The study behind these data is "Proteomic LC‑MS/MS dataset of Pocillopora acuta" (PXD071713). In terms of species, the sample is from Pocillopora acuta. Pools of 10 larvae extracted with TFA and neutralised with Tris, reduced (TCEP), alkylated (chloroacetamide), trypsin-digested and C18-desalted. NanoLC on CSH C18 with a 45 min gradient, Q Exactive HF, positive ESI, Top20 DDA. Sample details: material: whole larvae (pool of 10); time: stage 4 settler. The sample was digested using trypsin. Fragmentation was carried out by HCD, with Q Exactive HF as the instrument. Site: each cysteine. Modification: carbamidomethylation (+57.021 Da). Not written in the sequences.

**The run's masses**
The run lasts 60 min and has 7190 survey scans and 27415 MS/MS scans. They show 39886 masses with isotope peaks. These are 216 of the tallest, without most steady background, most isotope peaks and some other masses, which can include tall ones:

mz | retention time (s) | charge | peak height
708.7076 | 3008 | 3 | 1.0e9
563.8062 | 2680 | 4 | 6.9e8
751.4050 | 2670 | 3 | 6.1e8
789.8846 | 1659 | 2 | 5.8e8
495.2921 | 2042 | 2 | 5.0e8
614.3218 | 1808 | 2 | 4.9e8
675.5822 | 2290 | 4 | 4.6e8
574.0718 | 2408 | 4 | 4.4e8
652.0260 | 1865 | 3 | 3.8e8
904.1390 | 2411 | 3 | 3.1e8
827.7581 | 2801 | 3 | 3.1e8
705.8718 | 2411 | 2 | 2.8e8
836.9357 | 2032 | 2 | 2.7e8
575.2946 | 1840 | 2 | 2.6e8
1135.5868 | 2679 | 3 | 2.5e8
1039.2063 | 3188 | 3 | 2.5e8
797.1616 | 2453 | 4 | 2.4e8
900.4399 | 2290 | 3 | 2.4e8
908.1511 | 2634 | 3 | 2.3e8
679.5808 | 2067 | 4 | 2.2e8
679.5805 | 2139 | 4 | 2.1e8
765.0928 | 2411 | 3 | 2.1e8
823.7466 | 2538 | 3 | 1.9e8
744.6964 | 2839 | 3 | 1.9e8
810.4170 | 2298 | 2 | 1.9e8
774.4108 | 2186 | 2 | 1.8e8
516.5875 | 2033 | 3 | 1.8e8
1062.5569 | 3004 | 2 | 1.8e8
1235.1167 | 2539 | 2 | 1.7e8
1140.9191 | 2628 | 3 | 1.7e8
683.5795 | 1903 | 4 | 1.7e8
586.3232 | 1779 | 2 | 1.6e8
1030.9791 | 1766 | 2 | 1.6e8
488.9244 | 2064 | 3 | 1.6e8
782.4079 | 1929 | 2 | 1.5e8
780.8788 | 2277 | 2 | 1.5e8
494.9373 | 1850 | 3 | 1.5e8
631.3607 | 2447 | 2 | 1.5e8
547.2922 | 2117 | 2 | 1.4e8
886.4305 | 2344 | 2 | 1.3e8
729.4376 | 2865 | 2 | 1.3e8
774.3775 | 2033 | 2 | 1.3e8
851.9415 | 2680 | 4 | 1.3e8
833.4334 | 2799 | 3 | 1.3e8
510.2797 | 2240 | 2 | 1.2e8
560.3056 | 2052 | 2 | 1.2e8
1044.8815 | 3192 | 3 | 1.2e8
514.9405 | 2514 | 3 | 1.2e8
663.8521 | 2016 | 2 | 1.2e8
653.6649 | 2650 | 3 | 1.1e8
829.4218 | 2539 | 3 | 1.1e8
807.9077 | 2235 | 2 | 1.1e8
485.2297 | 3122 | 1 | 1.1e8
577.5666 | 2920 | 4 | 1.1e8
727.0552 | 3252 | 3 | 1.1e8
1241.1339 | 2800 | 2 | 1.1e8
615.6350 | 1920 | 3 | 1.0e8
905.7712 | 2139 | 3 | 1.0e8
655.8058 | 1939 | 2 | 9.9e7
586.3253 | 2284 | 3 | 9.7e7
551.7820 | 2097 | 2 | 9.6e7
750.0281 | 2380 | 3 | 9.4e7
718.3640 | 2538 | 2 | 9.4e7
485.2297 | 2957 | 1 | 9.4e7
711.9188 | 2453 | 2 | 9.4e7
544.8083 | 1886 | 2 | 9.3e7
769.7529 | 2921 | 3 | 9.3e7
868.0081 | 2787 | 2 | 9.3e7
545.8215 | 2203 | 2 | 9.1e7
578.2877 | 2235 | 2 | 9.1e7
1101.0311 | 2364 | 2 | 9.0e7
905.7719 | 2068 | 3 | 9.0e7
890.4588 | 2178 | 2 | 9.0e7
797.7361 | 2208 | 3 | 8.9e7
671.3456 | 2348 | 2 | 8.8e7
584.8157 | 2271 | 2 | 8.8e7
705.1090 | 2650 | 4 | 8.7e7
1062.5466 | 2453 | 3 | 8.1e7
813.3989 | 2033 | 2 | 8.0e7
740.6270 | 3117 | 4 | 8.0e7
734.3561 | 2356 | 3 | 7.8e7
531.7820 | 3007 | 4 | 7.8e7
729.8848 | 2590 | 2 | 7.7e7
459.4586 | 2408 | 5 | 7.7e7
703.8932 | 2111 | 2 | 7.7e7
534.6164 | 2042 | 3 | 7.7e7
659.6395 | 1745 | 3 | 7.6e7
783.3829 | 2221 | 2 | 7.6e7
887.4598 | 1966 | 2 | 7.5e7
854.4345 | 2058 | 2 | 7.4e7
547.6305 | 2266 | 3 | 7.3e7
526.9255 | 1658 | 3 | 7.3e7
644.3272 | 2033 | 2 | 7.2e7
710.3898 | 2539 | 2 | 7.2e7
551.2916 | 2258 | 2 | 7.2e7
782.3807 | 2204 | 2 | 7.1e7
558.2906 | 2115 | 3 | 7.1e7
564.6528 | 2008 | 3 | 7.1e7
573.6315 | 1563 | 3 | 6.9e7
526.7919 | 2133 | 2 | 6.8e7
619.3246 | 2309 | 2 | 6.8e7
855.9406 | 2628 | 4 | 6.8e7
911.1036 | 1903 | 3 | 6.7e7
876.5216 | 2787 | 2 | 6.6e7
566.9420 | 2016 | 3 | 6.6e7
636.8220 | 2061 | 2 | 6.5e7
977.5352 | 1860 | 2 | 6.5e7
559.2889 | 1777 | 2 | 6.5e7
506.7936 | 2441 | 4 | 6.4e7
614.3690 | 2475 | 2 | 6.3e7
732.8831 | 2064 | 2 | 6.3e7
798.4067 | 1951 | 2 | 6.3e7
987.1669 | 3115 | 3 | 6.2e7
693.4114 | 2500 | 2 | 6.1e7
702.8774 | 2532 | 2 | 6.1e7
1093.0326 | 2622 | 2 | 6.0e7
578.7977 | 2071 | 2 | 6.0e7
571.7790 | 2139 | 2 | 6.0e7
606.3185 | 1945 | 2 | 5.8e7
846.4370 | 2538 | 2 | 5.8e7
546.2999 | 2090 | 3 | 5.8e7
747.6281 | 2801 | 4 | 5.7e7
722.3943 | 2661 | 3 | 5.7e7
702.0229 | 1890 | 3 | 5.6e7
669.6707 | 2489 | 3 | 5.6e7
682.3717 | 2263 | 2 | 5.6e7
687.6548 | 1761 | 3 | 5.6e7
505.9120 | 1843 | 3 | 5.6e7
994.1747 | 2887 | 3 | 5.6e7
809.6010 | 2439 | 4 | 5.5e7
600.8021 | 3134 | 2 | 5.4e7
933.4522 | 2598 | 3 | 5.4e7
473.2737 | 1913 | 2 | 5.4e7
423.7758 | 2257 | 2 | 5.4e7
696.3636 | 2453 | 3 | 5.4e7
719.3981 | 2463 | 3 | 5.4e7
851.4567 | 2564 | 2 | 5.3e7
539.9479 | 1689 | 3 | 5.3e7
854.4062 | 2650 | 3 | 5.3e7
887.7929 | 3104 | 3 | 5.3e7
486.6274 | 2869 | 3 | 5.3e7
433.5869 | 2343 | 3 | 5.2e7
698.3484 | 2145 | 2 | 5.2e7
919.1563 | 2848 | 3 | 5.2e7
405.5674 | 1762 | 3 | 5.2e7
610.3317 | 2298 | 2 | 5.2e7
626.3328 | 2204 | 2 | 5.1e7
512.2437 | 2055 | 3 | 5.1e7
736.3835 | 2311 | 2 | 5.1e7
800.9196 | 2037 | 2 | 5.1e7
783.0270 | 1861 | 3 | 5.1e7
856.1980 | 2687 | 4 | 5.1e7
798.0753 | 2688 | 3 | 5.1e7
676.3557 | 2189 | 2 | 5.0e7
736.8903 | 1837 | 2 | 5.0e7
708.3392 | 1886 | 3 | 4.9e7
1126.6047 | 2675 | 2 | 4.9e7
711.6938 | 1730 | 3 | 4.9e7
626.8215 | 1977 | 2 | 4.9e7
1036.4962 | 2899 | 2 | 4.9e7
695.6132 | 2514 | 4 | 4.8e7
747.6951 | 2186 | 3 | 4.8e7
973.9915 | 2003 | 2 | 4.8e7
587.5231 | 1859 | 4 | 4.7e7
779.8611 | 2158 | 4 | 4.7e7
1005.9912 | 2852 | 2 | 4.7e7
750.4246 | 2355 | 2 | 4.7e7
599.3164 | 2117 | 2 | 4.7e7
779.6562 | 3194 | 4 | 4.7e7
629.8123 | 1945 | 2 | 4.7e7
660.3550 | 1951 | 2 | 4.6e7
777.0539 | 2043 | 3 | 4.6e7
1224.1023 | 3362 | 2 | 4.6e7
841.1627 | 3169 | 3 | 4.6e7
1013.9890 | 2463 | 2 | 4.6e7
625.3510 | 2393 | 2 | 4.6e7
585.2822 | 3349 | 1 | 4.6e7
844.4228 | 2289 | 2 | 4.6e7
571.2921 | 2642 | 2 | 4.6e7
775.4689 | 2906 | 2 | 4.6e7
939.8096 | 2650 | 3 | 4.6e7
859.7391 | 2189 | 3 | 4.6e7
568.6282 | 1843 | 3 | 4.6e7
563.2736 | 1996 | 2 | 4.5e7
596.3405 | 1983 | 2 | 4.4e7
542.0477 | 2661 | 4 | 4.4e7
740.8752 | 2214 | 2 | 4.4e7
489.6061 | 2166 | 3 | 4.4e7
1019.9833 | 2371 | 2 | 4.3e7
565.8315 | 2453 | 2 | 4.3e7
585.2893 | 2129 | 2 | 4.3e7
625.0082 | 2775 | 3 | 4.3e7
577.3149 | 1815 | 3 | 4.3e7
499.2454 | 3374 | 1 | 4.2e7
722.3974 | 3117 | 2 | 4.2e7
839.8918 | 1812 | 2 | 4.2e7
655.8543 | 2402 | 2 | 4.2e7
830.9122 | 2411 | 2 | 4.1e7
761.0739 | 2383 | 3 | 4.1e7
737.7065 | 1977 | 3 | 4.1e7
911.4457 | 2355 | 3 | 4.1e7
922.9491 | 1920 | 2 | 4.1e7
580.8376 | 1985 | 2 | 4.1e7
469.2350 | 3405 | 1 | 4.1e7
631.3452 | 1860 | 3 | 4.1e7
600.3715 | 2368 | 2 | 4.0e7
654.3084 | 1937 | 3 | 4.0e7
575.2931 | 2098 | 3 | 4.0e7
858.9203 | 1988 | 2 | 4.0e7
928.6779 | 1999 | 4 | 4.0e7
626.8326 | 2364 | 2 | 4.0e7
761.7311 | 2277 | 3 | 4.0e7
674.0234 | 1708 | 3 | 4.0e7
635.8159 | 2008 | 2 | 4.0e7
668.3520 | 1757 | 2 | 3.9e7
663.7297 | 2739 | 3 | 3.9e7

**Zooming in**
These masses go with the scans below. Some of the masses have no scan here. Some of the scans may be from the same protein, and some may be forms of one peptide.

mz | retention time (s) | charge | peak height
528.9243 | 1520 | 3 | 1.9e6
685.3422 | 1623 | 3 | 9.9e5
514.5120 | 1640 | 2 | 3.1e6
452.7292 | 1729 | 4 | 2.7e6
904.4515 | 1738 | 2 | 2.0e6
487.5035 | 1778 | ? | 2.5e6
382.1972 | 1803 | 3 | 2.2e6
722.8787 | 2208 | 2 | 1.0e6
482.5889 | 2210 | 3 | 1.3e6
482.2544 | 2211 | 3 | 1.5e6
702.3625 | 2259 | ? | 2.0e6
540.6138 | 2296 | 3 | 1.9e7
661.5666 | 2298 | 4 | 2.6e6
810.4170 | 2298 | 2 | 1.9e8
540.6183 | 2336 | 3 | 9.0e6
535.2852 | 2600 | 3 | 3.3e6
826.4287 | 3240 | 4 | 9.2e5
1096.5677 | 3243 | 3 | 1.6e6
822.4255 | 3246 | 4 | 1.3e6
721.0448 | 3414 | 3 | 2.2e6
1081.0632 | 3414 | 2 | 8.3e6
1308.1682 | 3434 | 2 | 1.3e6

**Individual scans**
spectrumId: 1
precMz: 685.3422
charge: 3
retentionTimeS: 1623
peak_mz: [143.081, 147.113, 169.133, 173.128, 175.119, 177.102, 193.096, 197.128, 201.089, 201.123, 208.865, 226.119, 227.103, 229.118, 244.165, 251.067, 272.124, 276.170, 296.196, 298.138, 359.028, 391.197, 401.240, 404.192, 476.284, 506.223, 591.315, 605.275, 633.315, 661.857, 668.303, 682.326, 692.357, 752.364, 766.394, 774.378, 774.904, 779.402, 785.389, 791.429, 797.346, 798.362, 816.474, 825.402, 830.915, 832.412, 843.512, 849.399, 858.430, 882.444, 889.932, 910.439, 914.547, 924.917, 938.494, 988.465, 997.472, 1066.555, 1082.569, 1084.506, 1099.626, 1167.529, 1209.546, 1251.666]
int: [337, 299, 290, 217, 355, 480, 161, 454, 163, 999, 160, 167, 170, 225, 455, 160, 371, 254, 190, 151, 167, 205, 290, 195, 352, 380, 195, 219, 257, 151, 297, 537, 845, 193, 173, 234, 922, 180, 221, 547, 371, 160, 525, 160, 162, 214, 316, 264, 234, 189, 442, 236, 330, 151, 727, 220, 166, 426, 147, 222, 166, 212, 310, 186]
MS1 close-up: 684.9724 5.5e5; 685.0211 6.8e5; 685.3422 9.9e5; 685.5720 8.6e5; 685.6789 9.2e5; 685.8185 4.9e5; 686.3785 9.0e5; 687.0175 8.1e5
Assigned peaks:
774.90 y14++
692.36 y6
938.49 y8
791.43 y7
889.93 y16++
1066.56 y9
506.22 b4
175.12 y1
476.28 y4
276.17 b2
988.47 b9
832.41 y15++
391.20 b3
591.32 y5
1251.67 y11
766.39 y14-NH3++
298.14 internal-PEA
661.86 y12++
Proposed peptide: FKDDPEAGKQFVTDTLSR (0.99)
Probable second peptide in the scan: DIGYNGEM[+15.9949]KPPPTLPDDSLPHDASR [z=4] - b2 229.12, y6 682.33, y8 882.44, y9 997.47, y11 1209.55

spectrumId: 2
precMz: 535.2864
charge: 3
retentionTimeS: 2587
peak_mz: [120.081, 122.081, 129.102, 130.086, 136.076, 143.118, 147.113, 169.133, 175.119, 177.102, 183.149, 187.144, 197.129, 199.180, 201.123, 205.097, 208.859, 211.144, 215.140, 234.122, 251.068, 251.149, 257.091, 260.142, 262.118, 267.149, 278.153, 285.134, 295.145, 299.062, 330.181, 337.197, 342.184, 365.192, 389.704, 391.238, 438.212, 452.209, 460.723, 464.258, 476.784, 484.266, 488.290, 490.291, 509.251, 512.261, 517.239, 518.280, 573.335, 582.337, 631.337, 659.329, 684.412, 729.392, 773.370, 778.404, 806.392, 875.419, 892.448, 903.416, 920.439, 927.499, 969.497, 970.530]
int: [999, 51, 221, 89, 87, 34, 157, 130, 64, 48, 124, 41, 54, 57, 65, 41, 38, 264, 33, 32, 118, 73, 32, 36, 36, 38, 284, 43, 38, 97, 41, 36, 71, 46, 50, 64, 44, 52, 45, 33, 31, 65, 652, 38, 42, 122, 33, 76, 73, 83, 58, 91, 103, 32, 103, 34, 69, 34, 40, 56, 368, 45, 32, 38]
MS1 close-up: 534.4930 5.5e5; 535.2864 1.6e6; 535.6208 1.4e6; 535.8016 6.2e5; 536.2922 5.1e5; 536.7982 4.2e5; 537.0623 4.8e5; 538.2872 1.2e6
Assigned peaks:
120.08 imm. F
488.29 y4
920.44 b8
278.15 y2
211.14 internal-PL
129.10 y1-H2O
147.11 y1
169.13 internal-PV-CO
183.15 internal-PL-CO
512.26 b5
684.41 y6
659.33 b6
130.09 y1-NH3
251.15 internal-LH
342.18 internal-PLM
806.39 b7
484.27 a5
391.24 y3
631.34 a6
903.42 b8-NH3
197.13 internal-PV
452.21 b8-NH3++
177.10 a2
365.19 internal-GGLH
460.72 b8++
285.13 internal-HF
509.25 b9++
205.10 b2
892.45 a8
295.15 internal-FF
267.15 internal-FF-CO
262.12 b3
260.14 y2-H2O
778.40 a7
234.12 a3
Proposed peptide: FGGLHFFNPVPLMK (0.99)

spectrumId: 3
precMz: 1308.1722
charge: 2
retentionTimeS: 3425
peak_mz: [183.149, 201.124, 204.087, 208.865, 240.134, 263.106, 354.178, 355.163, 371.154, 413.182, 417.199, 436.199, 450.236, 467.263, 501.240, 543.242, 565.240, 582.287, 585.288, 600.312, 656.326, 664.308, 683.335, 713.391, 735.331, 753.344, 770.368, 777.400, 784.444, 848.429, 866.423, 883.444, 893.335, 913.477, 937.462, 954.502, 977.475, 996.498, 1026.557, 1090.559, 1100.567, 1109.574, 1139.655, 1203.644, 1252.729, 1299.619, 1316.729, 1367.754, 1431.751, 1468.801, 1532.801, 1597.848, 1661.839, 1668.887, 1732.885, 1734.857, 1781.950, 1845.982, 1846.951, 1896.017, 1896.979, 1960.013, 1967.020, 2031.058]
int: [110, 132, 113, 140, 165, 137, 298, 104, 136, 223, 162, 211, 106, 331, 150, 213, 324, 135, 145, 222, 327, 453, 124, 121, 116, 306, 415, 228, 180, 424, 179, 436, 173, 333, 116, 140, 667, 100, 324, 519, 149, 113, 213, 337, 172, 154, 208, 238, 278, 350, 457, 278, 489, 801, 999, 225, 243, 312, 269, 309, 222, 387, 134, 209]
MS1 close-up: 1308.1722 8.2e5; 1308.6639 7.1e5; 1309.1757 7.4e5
Assigned peaks:
1732.89 y15
1668.89 y15-CH4SO
977.48 y8
1090.56 y9
1661.84 y14
1532.80 y13
664.31 y5
883.44 b9
848.43 y7
770.37 b8
1960.01 y17
1468.80 y13-CH4SO
1203.64 y10
913.48 y8-CH4SO
467.26 internal-PAANI
656.33 b7
565.24 y4
1026.56 y9-CH4SO
1845.98 y16
1896.02 y17-CH4SO
753.34 b8-NH3
354.18 internal-PAAN
1431.75 y12
1597.85 y14-CH4SO
1367.75 y12-CH4SO
777.40 y6
600.31 y5-CH4SO
436.20 y3
2031.06 y18
1316.73 y11
866.42 b9-NH3
1252.73 y11-CH4SO
240.13 internal-PAA
417.20 b4
1299.62 b13
501.24 y4-CH4SO
585.29 b6
954.50 b10
201.12 b2
713.39 y6-CH4SO
937.46 b10-NH3
355.16 internal-DPAA
Proposed peptide: ISTDPAANIAETDLLIEAIVENM[+15.9949]R (0.99)

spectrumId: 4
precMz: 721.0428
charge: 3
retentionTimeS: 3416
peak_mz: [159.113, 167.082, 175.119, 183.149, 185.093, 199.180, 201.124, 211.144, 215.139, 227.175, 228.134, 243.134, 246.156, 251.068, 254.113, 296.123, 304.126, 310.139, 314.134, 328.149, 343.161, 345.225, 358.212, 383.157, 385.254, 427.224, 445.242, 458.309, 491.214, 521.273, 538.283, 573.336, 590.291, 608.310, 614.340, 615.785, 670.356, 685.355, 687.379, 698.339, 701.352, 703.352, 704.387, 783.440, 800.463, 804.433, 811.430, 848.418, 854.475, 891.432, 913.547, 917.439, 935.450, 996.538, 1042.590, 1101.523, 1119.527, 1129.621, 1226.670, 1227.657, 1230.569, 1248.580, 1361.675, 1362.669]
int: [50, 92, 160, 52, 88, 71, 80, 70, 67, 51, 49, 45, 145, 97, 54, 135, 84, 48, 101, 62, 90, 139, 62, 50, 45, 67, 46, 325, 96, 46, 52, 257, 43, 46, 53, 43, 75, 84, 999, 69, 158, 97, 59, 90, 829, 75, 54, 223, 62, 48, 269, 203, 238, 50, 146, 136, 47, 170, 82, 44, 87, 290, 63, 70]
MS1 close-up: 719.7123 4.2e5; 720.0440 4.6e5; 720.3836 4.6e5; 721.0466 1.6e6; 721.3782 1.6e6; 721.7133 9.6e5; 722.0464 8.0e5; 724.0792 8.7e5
Assigned peaks:
687.38 y6
800.46 y7
458.31 y4
1248.58 b11
913.55 y8
573.34 y5
935.45 b8
848.42 b7
917.44 b8-H2O
1129.62 y10
175.12 y1
701.35 b6
1042.59 y9
246.16 y2
345.23 y3
1101.52 b10-H2O
296.12 internal-PSE-H2O
314.13 internal-PSE
491.21 b4
167.08 internal-SP-H2O
343.16 internal-LND
783.44 y7-NH3
185.09 internal-SP
1230.57 b11-H2O
685.36 internal-PTEPLF
1226.67 y11
670.36 y6-NH3
199.18 internal-IL-CO
211.14 internal-PL
1362.67 b12 isotope
215.14 internal-EI-CO
1361.68 b12
328.15 internal-PTE
358.21 internal-PLF
183.15 internal-PL-CO
227.18 internal-IL
228.13 internal-LN
310.14 internal-PTE-H2O
1119.53 b10
445.24 internal-PLFS
243.13 internal-EI
Proposed peptide: YPTEPLFSPSEILNDLVAR (0.98)

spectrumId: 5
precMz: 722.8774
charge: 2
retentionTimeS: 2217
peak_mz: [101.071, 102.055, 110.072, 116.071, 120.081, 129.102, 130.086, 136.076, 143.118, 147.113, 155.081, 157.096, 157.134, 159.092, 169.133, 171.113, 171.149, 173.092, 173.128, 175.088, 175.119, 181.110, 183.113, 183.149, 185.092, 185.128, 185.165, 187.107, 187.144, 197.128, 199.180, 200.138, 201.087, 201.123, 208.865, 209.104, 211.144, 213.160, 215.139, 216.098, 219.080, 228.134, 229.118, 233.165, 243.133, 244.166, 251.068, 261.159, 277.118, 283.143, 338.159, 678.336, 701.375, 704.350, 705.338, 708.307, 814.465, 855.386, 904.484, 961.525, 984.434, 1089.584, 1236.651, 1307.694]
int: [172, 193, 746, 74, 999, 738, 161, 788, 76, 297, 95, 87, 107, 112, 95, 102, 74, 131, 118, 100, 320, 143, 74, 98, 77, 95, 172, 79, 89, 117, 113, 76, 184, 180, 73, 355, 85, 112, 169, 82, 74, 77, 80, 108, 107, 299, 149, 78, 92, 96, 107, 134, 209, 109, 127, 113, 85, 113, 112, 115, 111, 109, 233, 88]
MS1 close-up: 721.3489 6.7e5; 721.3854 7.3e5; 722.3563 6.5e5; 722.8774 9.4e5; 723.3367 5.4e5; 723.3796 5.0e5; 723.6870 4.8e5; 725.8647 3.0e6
Assigned peaks:
120.08 imm. F
110.07 imm. H
209.10 b2
175.12 y1
1236.65 y11
701.38 y7
101.07 imm. Q
181.11 a2
961.53 y9
1089.58 y10
338.16 b3-H2O
1307.69 y12
814.47 y8
Proposed peptide: HAFQFIPFGAGPR (0.99)

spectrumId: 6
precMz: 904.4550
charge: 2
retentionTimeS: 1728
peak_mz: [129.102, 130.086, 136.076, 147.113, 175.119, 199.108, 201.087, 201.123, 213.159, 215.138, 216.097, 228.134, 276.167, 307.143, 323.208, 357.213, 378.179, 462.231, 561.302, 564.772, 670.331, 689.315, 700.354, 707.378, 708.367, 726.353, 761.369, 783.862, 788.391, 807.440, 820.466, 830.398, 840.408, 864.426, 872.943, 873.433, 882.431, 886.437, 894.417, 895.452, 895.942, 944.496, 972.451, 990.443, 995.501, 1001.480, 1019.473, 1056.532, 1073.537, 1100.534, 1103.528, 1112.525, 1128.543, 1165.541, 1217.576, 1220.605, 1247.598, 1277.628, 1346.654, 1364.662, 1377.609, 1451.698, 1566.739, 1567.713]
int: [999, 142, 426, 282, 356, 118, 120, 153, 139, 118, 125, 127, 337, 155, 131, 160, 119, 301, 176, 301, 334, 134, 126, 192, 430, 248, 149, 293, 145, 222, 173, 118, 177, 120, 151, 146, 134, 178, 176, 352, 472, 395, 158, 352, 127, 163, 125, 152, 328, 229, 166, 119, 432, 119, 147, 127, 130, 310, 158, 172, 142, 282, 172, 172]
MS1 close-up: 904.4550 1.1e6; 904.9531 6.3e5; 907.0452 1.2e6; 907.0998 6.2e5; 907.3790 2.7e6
Assigned peaks:
895.94 p-NH3++
708.37 y6
944.50 y8
175.12 y1
895.45 p-H2O++
276.17 y2
1073.54 y9
1277.63 y11
462.23 y4
783.86 y14++
1451.70 y13
726.35 y13++
1100.53 b10
807.44 y7
840.41 y15++
561.30 y5
1566.74 y14
1364.66 y12
1001.48 b9
357.21 b3
1346.65 b12
1247.60 b11
1220.61 y10
864.43 b8
Proposed peptide: KLDSSGFEHVFVGETR (0.99)

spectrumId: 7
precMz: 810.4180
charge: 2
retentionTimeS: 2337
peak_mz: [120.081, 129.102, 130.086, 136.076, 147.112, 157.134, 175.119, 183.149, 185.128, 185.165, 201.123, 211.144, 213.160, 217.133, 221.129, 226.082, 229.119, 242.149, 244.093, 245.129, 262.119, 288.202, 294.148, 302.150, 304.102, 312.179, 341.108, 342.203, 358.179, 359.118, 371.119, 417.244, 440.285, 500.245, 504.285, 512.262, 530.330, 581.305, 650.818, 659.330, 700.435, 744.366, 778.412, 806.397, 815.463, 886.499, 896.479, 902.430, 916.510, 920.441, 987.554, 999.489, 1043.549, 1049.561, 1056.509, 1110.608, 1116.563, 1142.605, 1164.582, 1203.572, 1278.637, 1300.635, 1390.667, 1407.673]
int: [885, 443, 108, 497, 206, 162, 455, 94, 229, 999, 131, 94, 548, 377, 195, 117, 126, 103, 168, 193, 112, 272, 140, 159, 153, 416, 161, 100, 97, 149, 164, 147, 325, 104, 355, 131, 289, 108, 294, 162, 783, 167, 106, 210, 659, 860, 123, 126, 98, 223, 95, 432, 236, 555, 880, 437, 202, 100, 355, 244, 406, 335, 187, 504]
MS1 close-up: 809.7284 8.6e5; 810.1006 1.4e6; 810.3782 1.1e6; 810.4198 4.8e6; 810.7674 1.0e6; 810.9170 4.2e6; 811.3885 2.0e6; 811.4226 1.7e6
Compared with scan 2, this peptide measures about 15.98 Da heavier. The peaks in common include scan 2's b3, b5, b6, b7, b8 and y1. Shifted by that mass: scan 2's y4 to 504.29.
Assigned peaks:
120.08 imm. F
129.10 y1-H2O
999.49 b9-H2O
504.29 y4
440.29 y4-CH4SO
920.44 b8
806.40 b7
147.11 y1
1116.56 b10
659.33 b6
294.15 y2
512.26 b5
902.43 b8-H2O
262.12 b3
130.09 y1-NH3
500.25 b9-H2O++
Proposed peptide: FGGLHFFNPVPLM[+15.9949]K (0.90)

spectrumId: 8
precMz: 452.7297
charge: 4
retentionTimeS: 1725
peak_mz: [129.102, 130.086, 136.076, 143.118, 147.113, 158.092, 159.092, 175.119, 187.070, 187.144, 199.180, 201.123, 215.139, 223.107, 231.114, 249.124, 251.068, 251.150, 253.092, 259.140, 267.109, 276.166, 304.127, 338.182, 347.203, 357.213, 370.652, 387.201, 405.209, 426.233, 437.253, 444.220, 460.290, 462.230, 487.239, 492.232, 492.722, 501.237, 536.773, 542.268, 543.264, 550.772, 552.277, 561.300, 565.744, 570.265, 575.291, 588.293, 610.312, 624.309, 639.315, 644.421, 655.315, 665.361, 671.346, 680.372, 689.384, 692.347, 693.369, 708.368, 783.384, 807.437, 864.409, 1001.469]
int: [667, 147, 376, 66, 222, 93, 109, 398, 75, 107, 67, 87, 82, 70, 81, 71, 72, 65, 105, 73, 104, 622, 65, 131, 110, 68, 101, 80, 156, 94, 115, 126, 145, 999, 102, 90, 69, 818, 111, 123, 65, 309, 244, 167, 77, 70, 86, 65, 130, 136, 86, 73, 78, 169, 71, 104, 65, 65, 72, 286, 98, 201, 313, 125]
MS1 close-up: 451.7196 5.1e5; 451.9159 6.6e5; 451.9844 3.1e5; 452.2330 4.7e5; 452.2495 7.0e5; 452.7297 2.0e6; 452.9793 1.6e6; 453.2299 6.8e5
Same neutral mass as scan 6, at another charge and at about the same time. The peaks in common include scan 6's b8, b9, y1, y2, y4, y5, y6 and y7.
Assigned peaks:
462.23 y4
501.24 b9++
276.17 y2
175.12 y1
864.41 b8
550.77 b10++
708.37 y6
807.44 y7
561.30 y5
405.21 y3
624.31 b11++
444.22 y4-H2O
1001.47 b9
267.11 internal-EH
426.23 b4-H2O
158.09 y1-NH3
492.23 b9-H2O++
639.32 y11++
387.20 y3-H2O
187.07 internal-GE
259.14 y2-NH3
223.11 y4-NH3++
492.72 b9-NH3++
357.21 b3
588.29 b6
Proposed peptide: KLDSSGFEHVFVGETR (0.99)

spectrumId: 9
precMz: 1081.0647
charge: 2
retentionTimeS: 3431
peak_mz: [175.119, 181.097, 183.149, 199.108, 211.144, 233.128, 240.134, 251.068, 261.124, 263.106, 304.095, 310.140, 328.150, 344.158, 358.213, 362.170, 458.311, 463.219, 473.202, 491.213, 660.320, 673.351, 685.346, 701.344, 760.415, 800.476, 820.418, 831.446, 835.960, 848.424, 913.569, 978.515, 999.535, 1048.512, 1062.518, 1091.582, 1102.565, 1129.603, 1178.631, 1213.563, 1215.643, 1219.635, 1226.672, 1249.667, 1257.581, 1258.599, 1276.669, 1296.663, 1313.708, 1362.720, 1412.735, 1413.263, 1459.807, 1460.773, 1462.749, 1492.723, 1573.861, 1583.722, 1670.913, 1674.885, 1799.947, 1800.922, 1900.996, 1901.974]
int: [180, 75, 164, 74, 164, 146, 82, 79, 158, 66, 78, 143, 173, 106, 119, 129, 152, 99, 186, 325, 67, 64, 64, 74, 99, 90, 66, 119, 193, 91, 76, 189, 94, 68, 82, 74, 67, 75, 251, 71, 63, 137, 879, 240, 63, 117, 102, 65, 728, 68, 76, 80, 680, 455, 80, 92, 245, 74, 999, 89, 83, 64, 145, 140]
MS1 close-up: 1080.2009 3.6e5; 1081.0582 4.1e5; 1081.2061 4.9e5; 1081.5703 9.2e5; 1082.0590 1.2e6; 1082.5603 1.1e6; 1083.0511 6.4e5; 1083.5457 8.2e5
The same neutral mass as scan 4, at another charge and at about the same time. Shared peaks include that scan's b4, b6, b7, y1, y4, y7, y10 and y11.
Assigned peaks:
1670.91 y15
1226.67 y11
1313.71 y12
1460.77 y13
491.21 b4
1573.86 y14
835.96 y15++
473.20 b4-H2O
175.12 y1
328.15 internal-PTE
183.15 internal-PL-CO
211.14 internal-PL
261.12 b2
458.31 y4
233.13 a2
1901.00 y17
310.14 internal-PTE-H2O
362.17 b3
358.21 internal-PLF
344.16 b3-H2O
463.22 a4
999.54 y18++
848.42 b7
800.48 y7
1799.95 y16
181.10 internal-PT-H2O
1129.60 y10
199.11 internal-PT
701.34 b6
1296.66 y12-NH3
673.35 a6
Proposed peptide: YPTEPLFSPSEILNDLVAR (0.99)
Probable second peptide in the scan: GNETSTNPIASIFAWTQGLR [z=2] - y6 760.42, y7 831.45, y8 978.52, y10 1178.63, y11 1249.67, y13 1459.81

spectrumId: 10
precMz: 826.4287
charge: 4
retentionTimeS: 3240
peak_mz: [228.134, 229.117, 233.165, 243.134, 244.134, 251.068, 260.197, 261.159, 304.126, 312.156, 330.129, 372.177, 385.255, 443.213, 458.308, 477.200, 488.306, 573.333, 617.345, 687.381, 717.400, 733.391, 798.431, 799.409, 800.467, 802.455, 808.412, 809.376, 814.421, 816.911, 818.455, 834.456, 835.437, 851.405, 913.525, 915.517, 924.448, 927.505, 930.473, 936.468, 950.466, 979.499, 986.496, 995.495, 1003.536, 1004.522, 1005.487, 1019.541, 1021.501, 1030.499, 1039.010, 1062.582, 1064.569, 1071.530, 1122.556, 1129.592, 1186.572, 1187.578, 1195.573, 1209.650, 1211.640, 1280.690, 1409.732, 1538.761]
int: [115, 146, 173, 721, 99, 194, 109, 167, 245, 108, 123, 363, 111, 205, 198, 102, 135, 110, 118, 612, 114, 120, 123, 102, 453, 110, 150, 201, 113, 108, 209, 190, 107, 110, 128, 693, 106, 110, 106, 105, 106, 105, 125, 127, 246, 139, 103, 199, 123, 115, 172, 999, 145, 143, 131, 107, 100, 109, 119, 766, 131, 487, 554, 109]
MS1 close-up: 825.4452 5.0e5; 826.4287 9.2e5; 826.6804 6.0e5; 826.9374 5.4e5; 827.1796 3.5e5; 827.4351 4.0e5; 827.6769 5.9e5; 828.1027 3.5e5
Assigned peaks:
1209.65 y21++
687.38 y6
800.47 y7
443.21 b7++
458.31 y4
233.17 a2
1039.01 b17++
261.16 b2
1122.56 b19-NH3++
995.50 b16++
986.50 b16-H2O++
1195.57 b20++
1030.50 b17-NH3++
573.33 y5
1186.57 b20-H2O++
Proposed peptide: FIIDGW[+15.9949]HEKYPTEPLFSPSEILNDLVAR (0.15); alternatively FIIDGWHEKYP[+15.9949]TEPLFSPSEILNDLVAR (0.10); alternatively FIIDGWHEKYPTEP[+15.9949]LFSPSEILNDLVAR (0.10); alternatively something else (0.65)

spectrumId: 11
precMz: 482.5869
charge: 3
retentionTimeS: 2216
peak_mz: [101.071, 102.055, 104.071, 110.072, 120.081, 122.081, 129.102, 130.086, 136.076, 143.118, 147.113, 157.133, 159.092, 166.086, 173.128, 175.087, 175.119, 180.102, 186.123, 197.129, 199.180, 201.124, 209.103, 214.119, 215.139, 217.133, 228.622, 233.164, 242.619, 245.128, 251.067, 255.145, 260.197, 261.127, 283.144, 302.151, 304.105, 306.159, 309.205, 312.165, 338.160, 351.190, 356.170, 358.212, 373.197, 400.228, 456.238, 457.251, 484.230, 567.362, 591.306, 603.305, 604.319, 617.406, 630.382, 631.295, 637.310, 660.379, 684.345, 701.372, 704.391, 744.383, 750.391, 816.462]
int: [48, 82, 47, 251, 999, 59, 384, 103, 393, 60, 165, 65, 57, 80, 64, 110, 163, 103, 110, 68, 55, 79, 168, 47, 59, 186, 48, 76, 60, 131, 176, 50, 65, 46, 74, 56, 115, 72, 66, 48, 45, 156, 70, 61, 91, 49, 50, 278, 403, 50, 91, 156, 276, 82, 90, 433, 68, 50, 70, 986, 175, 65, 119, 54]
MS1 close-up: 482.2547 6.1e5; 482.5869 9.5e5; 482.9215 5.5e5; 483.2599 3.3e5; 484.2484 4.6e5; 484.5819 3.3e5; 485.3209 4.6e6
Assigned peaks:
120.08 imm. F
701.37 y7
631.30 b5
484.23 b4
457.25 y5
604.32 y6
110.07 imm. H
217.13 internal-PF-CO
209.10 b2
175.12 y1
603.31 a5
351.19 y7++
245.13 internal-PF
684.35 y7-NH3
356.17 b3
744.38 b6
358.21 internal-FIP
242.62 b4++
302.15 internal-PFG
456.24 a4
255.15 y2-NH3
400.23 y4
101.07 imm. Q
312.17 y3-NH3
338.16 b3-H2O
Proposed peptide: HAFQFIPFGAGPR at M+1 (0.99)

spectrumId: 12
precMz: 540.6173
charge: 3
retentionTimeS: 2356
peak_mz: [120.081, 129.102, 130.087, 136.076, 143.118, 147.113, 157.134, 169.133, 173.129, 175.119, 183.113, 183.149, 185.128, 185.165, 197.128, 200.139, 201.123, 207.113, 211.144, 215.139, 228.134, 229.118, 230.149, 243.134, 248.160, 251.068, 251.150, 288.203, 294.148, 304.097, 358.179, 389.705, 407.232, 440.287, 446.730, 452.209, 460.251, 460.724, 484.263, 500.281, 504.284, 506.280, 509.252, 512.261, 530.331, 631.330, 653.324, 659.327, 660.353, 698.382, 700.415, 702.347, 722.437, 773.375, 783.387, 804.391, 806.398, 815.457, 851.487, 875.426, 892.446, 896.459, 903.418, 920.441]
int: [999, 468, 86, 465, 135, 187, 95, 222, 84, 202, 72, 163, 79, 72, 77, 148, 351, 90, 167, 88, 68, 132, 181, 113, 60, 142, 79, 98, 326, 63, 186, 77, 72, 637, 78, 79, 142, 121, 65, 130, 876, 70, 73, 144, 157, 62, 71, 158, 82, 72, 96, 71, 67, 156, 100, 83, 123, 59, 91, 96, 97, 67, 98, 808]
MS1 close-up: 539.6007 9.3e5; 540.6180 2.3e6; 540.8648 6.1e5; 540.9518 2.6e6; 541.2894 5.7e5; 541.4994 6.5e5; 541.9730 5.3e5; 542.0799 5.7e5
Same neutral mass as scan 7, at another charge and at about the same time. Recurring here: scan 7's b5, b6, b7, b8, y1, y2 and y4.
Assigned peaks:
120.08 imm. F
504.28 y4
920.44 b8
440.29 y4-CH4SO
129.10 y1-H2O
294.15 y2
147.11 y1
358.18 internal-PLM[+15.9949]
230.15 y2-CH4SO
659.33 b6
512.26 b5
806.40 b7
460.72 b8++
903.42 b8-NH3
892.45 a8
130.09 y1-NH3
452.21 b8-NH3++
509.25 b9++
407.23 y3
228.13 internal-GGL
484.26 a5
Proposed peptide: FGGLHFFNPVPLM[+15.9949]K (0.99)

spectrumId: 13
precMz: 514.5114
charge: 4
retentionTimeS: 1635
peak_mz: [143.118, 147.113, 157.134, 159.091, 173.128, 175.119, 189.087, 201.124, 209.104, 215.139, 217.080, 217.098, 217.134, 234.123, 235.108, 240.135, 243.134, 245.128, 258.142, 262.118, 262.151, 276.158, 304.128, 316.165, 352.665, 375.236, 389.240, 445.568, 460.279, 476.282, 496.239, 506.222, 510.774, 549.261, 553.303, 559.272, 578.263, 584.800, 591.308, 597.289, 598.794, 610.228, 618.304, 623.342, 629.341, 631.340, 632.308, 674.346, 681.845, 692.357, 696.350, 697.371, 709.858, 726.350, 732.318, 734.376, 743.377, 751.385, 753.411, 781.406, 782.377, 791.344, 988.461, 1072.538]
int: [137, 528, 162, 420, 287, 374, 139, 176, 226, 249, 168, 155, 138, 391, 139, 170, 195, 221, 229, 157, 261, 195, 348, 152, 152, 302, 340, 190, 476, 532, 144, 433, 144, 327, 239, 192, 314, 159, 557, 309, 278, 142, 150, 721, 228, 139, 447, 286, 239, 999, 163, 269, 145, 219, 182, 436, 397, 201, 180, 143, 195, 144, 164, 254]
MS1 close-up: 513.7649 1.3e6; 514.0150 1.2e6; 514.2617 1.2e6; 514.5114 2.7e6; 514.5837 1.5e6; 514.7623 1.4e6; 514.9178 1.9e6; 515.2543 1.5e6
Assigned peaks:
692.36 y6
591.31 y5
476.28 y4
632.31 b11++
506.22 b4
175.12 y1
375.24 y3
674.35 y6-H2O
262.15 y2
681.85 b12++
245.13 y2-NH3
732.32 b6
988.46 b9
Proposed peptide: FKDDPEAGKQFVTDTLSR at M+1 (0.99)

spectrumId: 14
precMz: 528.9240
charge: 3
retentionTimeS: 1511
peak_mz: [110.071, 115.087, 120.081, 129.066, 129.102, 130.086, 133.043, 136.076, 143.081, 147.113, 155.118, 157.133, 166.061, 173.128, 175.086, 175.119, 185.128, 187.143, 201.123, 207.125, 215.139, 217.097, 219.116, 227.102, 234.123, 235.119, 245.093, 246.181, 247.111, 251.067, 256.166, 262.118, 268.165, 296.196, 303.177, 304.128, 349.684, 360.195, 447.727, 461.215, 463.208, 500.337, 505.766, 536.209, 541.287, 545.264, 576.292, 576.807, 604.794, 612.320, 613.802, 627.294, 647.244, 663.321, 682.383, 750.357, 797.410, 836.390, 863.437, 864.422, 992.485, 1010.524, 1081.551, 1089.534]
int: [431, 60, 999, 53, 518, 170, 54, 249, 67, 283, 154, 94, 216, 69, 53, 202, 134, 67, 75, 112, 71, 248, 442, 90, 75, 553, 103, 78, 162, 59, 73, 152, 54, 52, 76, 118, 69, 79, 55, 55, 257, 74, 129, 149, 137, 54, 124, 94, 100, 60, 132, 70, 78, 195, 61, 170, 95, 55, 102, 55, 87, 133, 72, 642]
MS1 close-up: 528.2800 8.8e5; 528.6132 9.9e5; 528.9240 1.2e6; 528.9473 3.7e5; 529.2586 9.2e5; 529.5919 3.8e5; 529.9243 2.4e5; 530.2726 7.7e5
Assigned peaks:
120.08 imm. F
1089.53 y9
110.07 imm. H
463.21 y3
175.12 y1
663.32 y5
750.36 y6
262.12 b2
613.80 y10++
576.29 y4
245.09 b2-NH3
863.44 y7
604.79 y10-H2O++
992.49 y8
303.18 y2
234.12 a2
461.22 internal-PHPE
133.04 imm. C(cam)
545.26 y9++
Proposed peptide: FNPHPELSSLCQR (0.99)

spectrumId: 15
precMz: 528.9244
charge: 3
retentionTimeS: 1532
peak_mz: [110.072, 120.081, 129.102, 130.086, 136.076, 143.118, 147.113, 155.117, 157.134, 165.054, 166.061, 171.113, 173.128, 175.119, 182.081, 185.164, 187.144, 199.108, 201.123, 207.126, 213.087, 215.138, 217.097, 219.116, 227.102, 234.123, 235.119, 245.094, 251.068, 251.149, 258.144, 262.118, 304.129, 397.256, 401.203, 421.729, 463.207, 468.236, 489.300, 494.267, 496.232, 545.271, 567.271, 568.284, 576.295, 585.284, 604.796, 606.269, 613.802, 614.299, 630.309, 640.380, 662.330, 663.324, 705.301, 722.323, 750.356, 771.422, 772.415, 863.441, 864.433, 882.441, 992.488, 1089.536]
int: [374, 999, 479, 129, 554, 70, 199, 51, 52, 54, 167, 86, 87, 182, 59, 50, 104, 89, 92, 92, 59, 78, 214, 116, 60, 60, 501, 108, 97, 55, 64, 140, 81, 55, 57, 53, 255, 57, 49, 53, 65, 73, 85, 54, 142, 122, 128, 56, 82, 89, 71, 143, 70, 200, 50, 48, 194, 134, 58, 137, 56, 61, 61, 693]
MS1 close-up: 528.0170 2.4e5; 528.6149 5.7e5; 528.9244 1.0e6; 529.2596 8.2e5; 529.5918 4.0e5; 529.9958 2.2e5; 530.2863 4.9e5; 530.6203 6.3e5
The same precursor as scan 14 and at about the same time. Recurring here: scan 14's y4, y5, y6, y7, y8, y9, y9++ and y10++.
Assigned peaks:
120.08 imm. F
1089.54 y9
235.12 internal-PH
110.07 imm. H
463.21 y3
663.32 y5
750.36 y6
175.12 y1
576.30 y4
262.12 b2
863.44 y7
604.80 y10-H2O++
245.09 b2-NH3
207.13 internal-PH-CO
201.12 internal-LS
199.11 internal-PE-CO
614.30 y10++ isotope
173.13 internal-LS-CO
613.80 y10++
545.27 y9++
662.33 y11++
496.23 b4
992.49 y8
234.12 a2
227.10 internal-PE
468.24 a4
705.30 b6-NH3
722.32 b6
Proposed peptide: FNPHPELSSLCQR (0.99)

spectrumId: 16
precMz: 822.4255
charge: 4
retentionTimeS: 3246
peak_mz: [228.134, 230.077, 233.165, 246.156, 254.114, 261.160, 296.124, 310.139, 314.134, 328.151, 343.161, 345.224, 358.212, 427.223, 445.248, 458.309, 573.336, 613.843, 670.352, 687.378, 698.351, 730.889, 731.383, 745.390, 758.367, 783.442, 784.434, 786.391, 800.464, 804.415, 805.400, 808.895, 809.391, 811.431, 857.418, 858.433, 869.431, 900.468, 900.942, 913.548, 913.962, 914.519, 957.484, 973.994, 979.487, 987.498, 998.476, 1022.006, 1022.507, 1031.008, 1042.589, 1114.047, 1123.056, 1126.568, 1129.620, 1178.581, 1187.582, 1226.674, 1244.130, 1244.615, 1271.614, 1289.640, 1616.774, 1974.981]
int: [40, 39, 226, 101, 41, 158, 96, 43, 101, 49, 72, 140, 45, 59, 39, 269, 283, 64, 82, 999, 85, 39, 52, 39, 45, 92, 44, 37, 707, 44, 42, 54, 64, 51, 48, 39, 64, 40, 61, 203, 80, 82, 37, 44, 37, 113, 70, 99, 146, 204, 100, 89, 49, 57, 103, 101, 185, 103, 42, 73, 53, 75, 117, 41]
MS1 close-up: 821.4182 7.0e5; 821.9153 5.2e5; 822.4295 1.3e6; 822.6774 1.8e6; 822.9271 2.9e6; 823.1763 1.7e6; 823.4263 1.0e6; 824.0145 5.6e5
Compared with scan 9, this peptide measures about 1125.56 Da heavier. The peaks in common include that scan's y4, y7, y10 and y11. Moved by the same mass: that scan's b4 to 1616.77 (b13 here).
Assigned peaks:
687.38 y6
800.46 y7
573.34 y5
458.31 y4
233.17 a2
1031.01 b17++
913.55 y8
1187.58 b20++
261.16 b2
1022.51 b17-NH3++
345.22 y3
1616.77 b13
987.50 b16++
1129.62 y10
1226.67 y11
314.13 internal-PSE
246.16 y2
1042.59 y9
1022.01 b17-H2O++
296.12 internal-PSE-H2O
783.44 y7-NH3
1114.05 b19-H2O++
670.35 y6-NH3
913.96 b15++
1289.64 b10
343.16 internal-LND
998.48 b8
869.43 b7
613.84 y11++
809.39 b13++ isotope
1126.57 b9
808.90 b13++
1271.61 b10-H2O
328.15 internal-PTE
1123.06 b19++
857.42 b14++
358.21 internal-PLF
310.14 internal-PTE-H2O
228.13 internal-LN
730.89 y13++
445.25 internal-PLFS
230.08 internal-ND
Proposed peptide: FIIDGWHEKYPTEPLFSPSEILNDLVAR (0.99)

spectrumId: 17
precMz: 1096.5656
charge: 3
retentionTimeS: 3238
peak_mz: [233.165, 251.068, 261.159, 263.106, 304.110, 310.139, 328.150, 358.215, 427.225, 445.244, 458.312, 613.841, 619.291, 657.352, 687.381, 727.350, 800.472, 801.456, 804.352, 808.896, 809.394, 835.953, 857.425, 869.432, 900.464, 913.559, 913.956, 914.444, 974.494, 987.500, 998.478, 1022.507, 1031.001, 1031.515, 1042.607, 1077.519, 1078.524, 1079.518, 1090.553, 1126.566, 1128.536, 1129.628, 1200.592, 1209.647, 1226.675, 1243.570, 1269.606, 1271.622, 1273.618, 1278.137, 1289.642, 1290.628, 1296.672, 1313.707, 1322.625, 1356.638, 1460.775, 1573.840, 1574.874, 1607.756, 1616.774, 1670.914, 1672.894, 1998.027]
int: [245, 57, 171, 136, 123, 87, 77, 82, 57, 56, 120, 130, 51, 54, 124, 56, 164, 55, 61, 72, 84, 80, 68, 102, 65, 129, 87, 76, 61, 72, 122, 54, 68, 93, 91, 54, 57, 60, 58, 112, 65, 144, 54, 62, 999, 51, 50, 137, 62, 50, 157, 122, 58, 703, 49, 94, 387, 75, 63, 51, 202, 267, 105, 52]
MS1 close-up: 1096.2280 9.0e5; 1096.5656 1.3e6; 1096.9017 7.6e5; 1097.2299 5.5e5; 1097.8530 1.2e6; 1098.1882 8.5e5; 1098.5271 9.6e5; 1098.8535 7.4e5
Assigned peaks:
1226.68 y11
1313.71 y12
1460.78 y13
1670.91 y15
233.17 a2
1616.77 b13
261.16 b2
800.47 y7
1289.64 b10
1129.63 y10
1271.62 b10-H2O
613.84 y11++
913.56 y8
687.38 y6
998.48 b8
458.31 y4
1126.57 b9
869.43 b7
1042.61 y9
310.14 internal-PTE-H2O
913.96 b15++
809.39 b13++ isotope
358.22 internal-PLF
835.95 y15++
328.15 internal-PTE
1573.84 y14
987.50 b16++
808.90 b13++
857.43 b14++
1031.00 b17++
900.46 y16++
1209.65 y21++
1079.52 b18++
1296.67 y12-NH3
1090.55 p-NH3+++
445.24 internal-PLFS
657.35 y12++
1022.51 b17-NH3++
1998.03 y18
1278.14 y22++
Proposed peptide: FIIDGWHEKYPTEPLFSPSEILNDLVAR at M+1 (0.99)

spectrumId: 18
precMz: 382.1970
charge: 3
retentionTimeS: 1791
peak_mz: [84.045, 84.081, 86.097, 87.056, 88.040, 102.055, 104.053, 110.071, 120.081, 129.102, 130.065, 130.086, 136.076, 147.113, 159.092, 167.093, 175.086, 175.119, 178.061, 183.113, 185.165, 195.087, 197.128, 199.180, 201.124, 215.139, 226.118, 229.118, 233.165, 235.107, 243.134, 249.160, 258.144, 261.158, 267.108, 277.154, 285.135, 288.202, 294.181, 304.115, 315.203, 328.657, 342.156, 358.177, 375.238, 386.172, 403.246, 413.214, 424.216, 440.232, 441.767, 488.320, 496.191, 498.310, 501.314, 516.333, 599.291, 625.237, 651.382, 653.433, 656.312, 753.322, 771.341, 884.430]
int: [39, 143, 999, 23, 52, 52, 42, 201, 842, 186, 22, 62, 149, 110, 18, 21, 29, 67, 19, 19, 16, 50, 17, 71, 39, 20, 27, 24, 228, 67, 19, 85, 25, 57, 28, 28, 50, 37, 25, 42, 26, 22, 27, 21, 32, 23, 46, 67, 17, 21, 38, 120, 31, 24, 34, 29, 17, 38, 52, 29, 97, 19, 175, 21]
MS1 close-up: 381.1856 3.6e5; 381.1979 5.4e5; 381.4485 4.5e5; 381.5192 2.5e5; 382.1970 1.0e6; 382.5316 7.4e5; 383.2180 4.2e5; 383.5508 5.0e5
Assigned peaks:
86.10 imm. L/I
120.08 imm. F
233.17 a2
110.07 imm. H
129.10 y1-H2O
771.34 y6
84.08 imm. K-NH3
147.11 y1
656.31 y5
413.21 y3
130.09 y1-NH3
261.16 b2
88.04 imm. D
102.06 imm. E
201.12 internal-ID-CO
84.05 imm. E-H2O
496.19 internal-DGWH
267.11 internal-HE
258.14 y2-H2O
229.12 internal-ID
386.17 y6++
328.66 y5++
884.43 y7
753.32 y6-H2O
159.09 imm. W
599.29 y4
Proposed peptide: FIIDGWHEK (0.99)

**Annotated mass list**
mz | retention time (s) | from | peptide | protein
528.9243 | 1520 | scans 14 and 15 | FNPHPELSSLCQR | Uridylate-specific endoribonuclease (A0AAU9WE99)
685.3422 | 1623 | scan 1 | FKDDPEAGKQFVTDTLSR | Hydroxyacyl-coenzyme A dehydrogenase, mitochondrial (A0A3M6TGA8)
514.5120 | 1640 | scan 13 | FKDDPEAGKQFVTDTLSR at M+1 | Hydroxyacyl-coenzyme A dehydrogenase, mitochondrial (A0A3M6TGA8)
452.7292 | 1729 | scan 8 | KLDSSGFEHVFVGETR | Uridylate-specific endoribonuclease (A0AAU9WE99)
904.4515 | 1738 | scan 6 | KLDSSGFEHVFVGETR | Uridylate-specific endoribonuclease (A0AAU9WE99)
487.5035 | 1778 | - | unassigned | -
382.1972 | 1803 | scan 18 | FIIDGWHEK | Hydroxyacyl-coenzyme A dehydrogenase, mitochondrial (A0A3M6TGA8)
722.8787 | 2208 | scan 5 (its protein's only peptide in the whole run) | HAFQFIPFGAGPR | Cytochrome P450 (A0A3M6TW68) (rests on one peptide)
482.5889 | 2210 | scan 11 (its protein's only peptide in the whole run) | HAFQFIPFGAGPR at M+1 | Cytochrome P450 (A0A3M6TW68) (rests on one peptide)
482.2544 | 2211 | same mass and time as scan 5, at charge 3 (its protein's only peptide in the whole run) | HAFQFIPFGAGPR | Cytochrome P450 (A0A3M6TW68) (rests on one peptide)
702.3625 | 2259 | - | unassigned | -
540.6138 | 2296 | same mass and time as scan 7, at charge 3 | FGGLHFFNPVPLM[+15.9949]K | Hydroxyacyl-coenzyme A dehydrogenase, mitochondrial (A0A3M6TGA8)
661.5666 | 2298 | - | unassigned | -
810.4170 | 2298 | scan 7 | FGGLHFFNPVPLM[+15.9949]K | Hydroxyacyl-coenzyme A dehydrogenase, mitochondrial (A0A3M6TGA8)
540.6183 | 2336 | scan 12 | FGGLHFFNPVPLM[+15.9949]K | Hydroxyacyl-coenzyme A dehydrogenase, mitochondrial (A0A3M6TGA8)
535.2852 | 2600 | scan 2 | FGGLHFFNPVPLMK | Hydroxyacyl-coenzyme A dehydrogenase, mitochondrial (A0A3M6TGA8)
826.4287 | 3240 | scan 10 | FIIDGW[+15.9949]HEKYPTEPLFSPSEILNDLVAR (only a guess) | Hydroxyacyl-coenzyme A dehydrogenase, mitochondrial (A0A3M6TGA8), if the peptide is right
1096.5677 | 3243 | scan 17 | FIIDGWHEKYPTEPLFSPSEILNDLVAR at M+1 | Hydroxyacyl-coenzyme A dehydrogenase, mitochondrial (A0A3M6TGA8)
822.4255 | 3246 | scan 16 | FIIDGWHEKYPTEPLFSPSEILNDLVAR | Hydroxyacyl-coenzyme A dehydrogenase, mitochondrial (A0A3M6TGA8)
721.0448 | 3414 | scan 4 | YPTEPLFSPSEILNDLVAR | Hydroxyacyl-coenzyme A dehydrogenase, mitochondrial (A0A3M6TGA8)
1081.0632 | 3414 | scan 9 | YPTEPLFSPSEILNDLVAR | Hydroxyacyl-coenzyme A dehydrogenase, mitochondrial (A0A3M6TGA8)
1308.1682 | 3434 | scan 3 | ISTDPAANIAETDLLIEAIVENM[+15.9949]R | Hydroxyacyl-coenzyme A dehydrogenase, mitochondrial (A0A3M6TGA8)

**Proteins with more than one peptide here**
- Scans 1, 2, 3, 4, 7, 9, 12, 13, 16, 17 and 18: 6 peptides of Hydroxyacyl-coenzyme A dehydrogenase, mitochondrial (pdam_00009464, A0A3M6TGA8, Pocillopora damicornis). These scans cover residues 98-115, 118-141, 182-195 and 288-315 of its 330 residues. Scan 10 may belong here too.
- Scans 6, 8, 14 and 15: 2 peptides of Uridylate-specific endoribonuclease (PMEA_00004045, A0AAU9WE99, Pocillopora meandrina). These scans cover residues 2-14 and 145-160 of its 267 residues.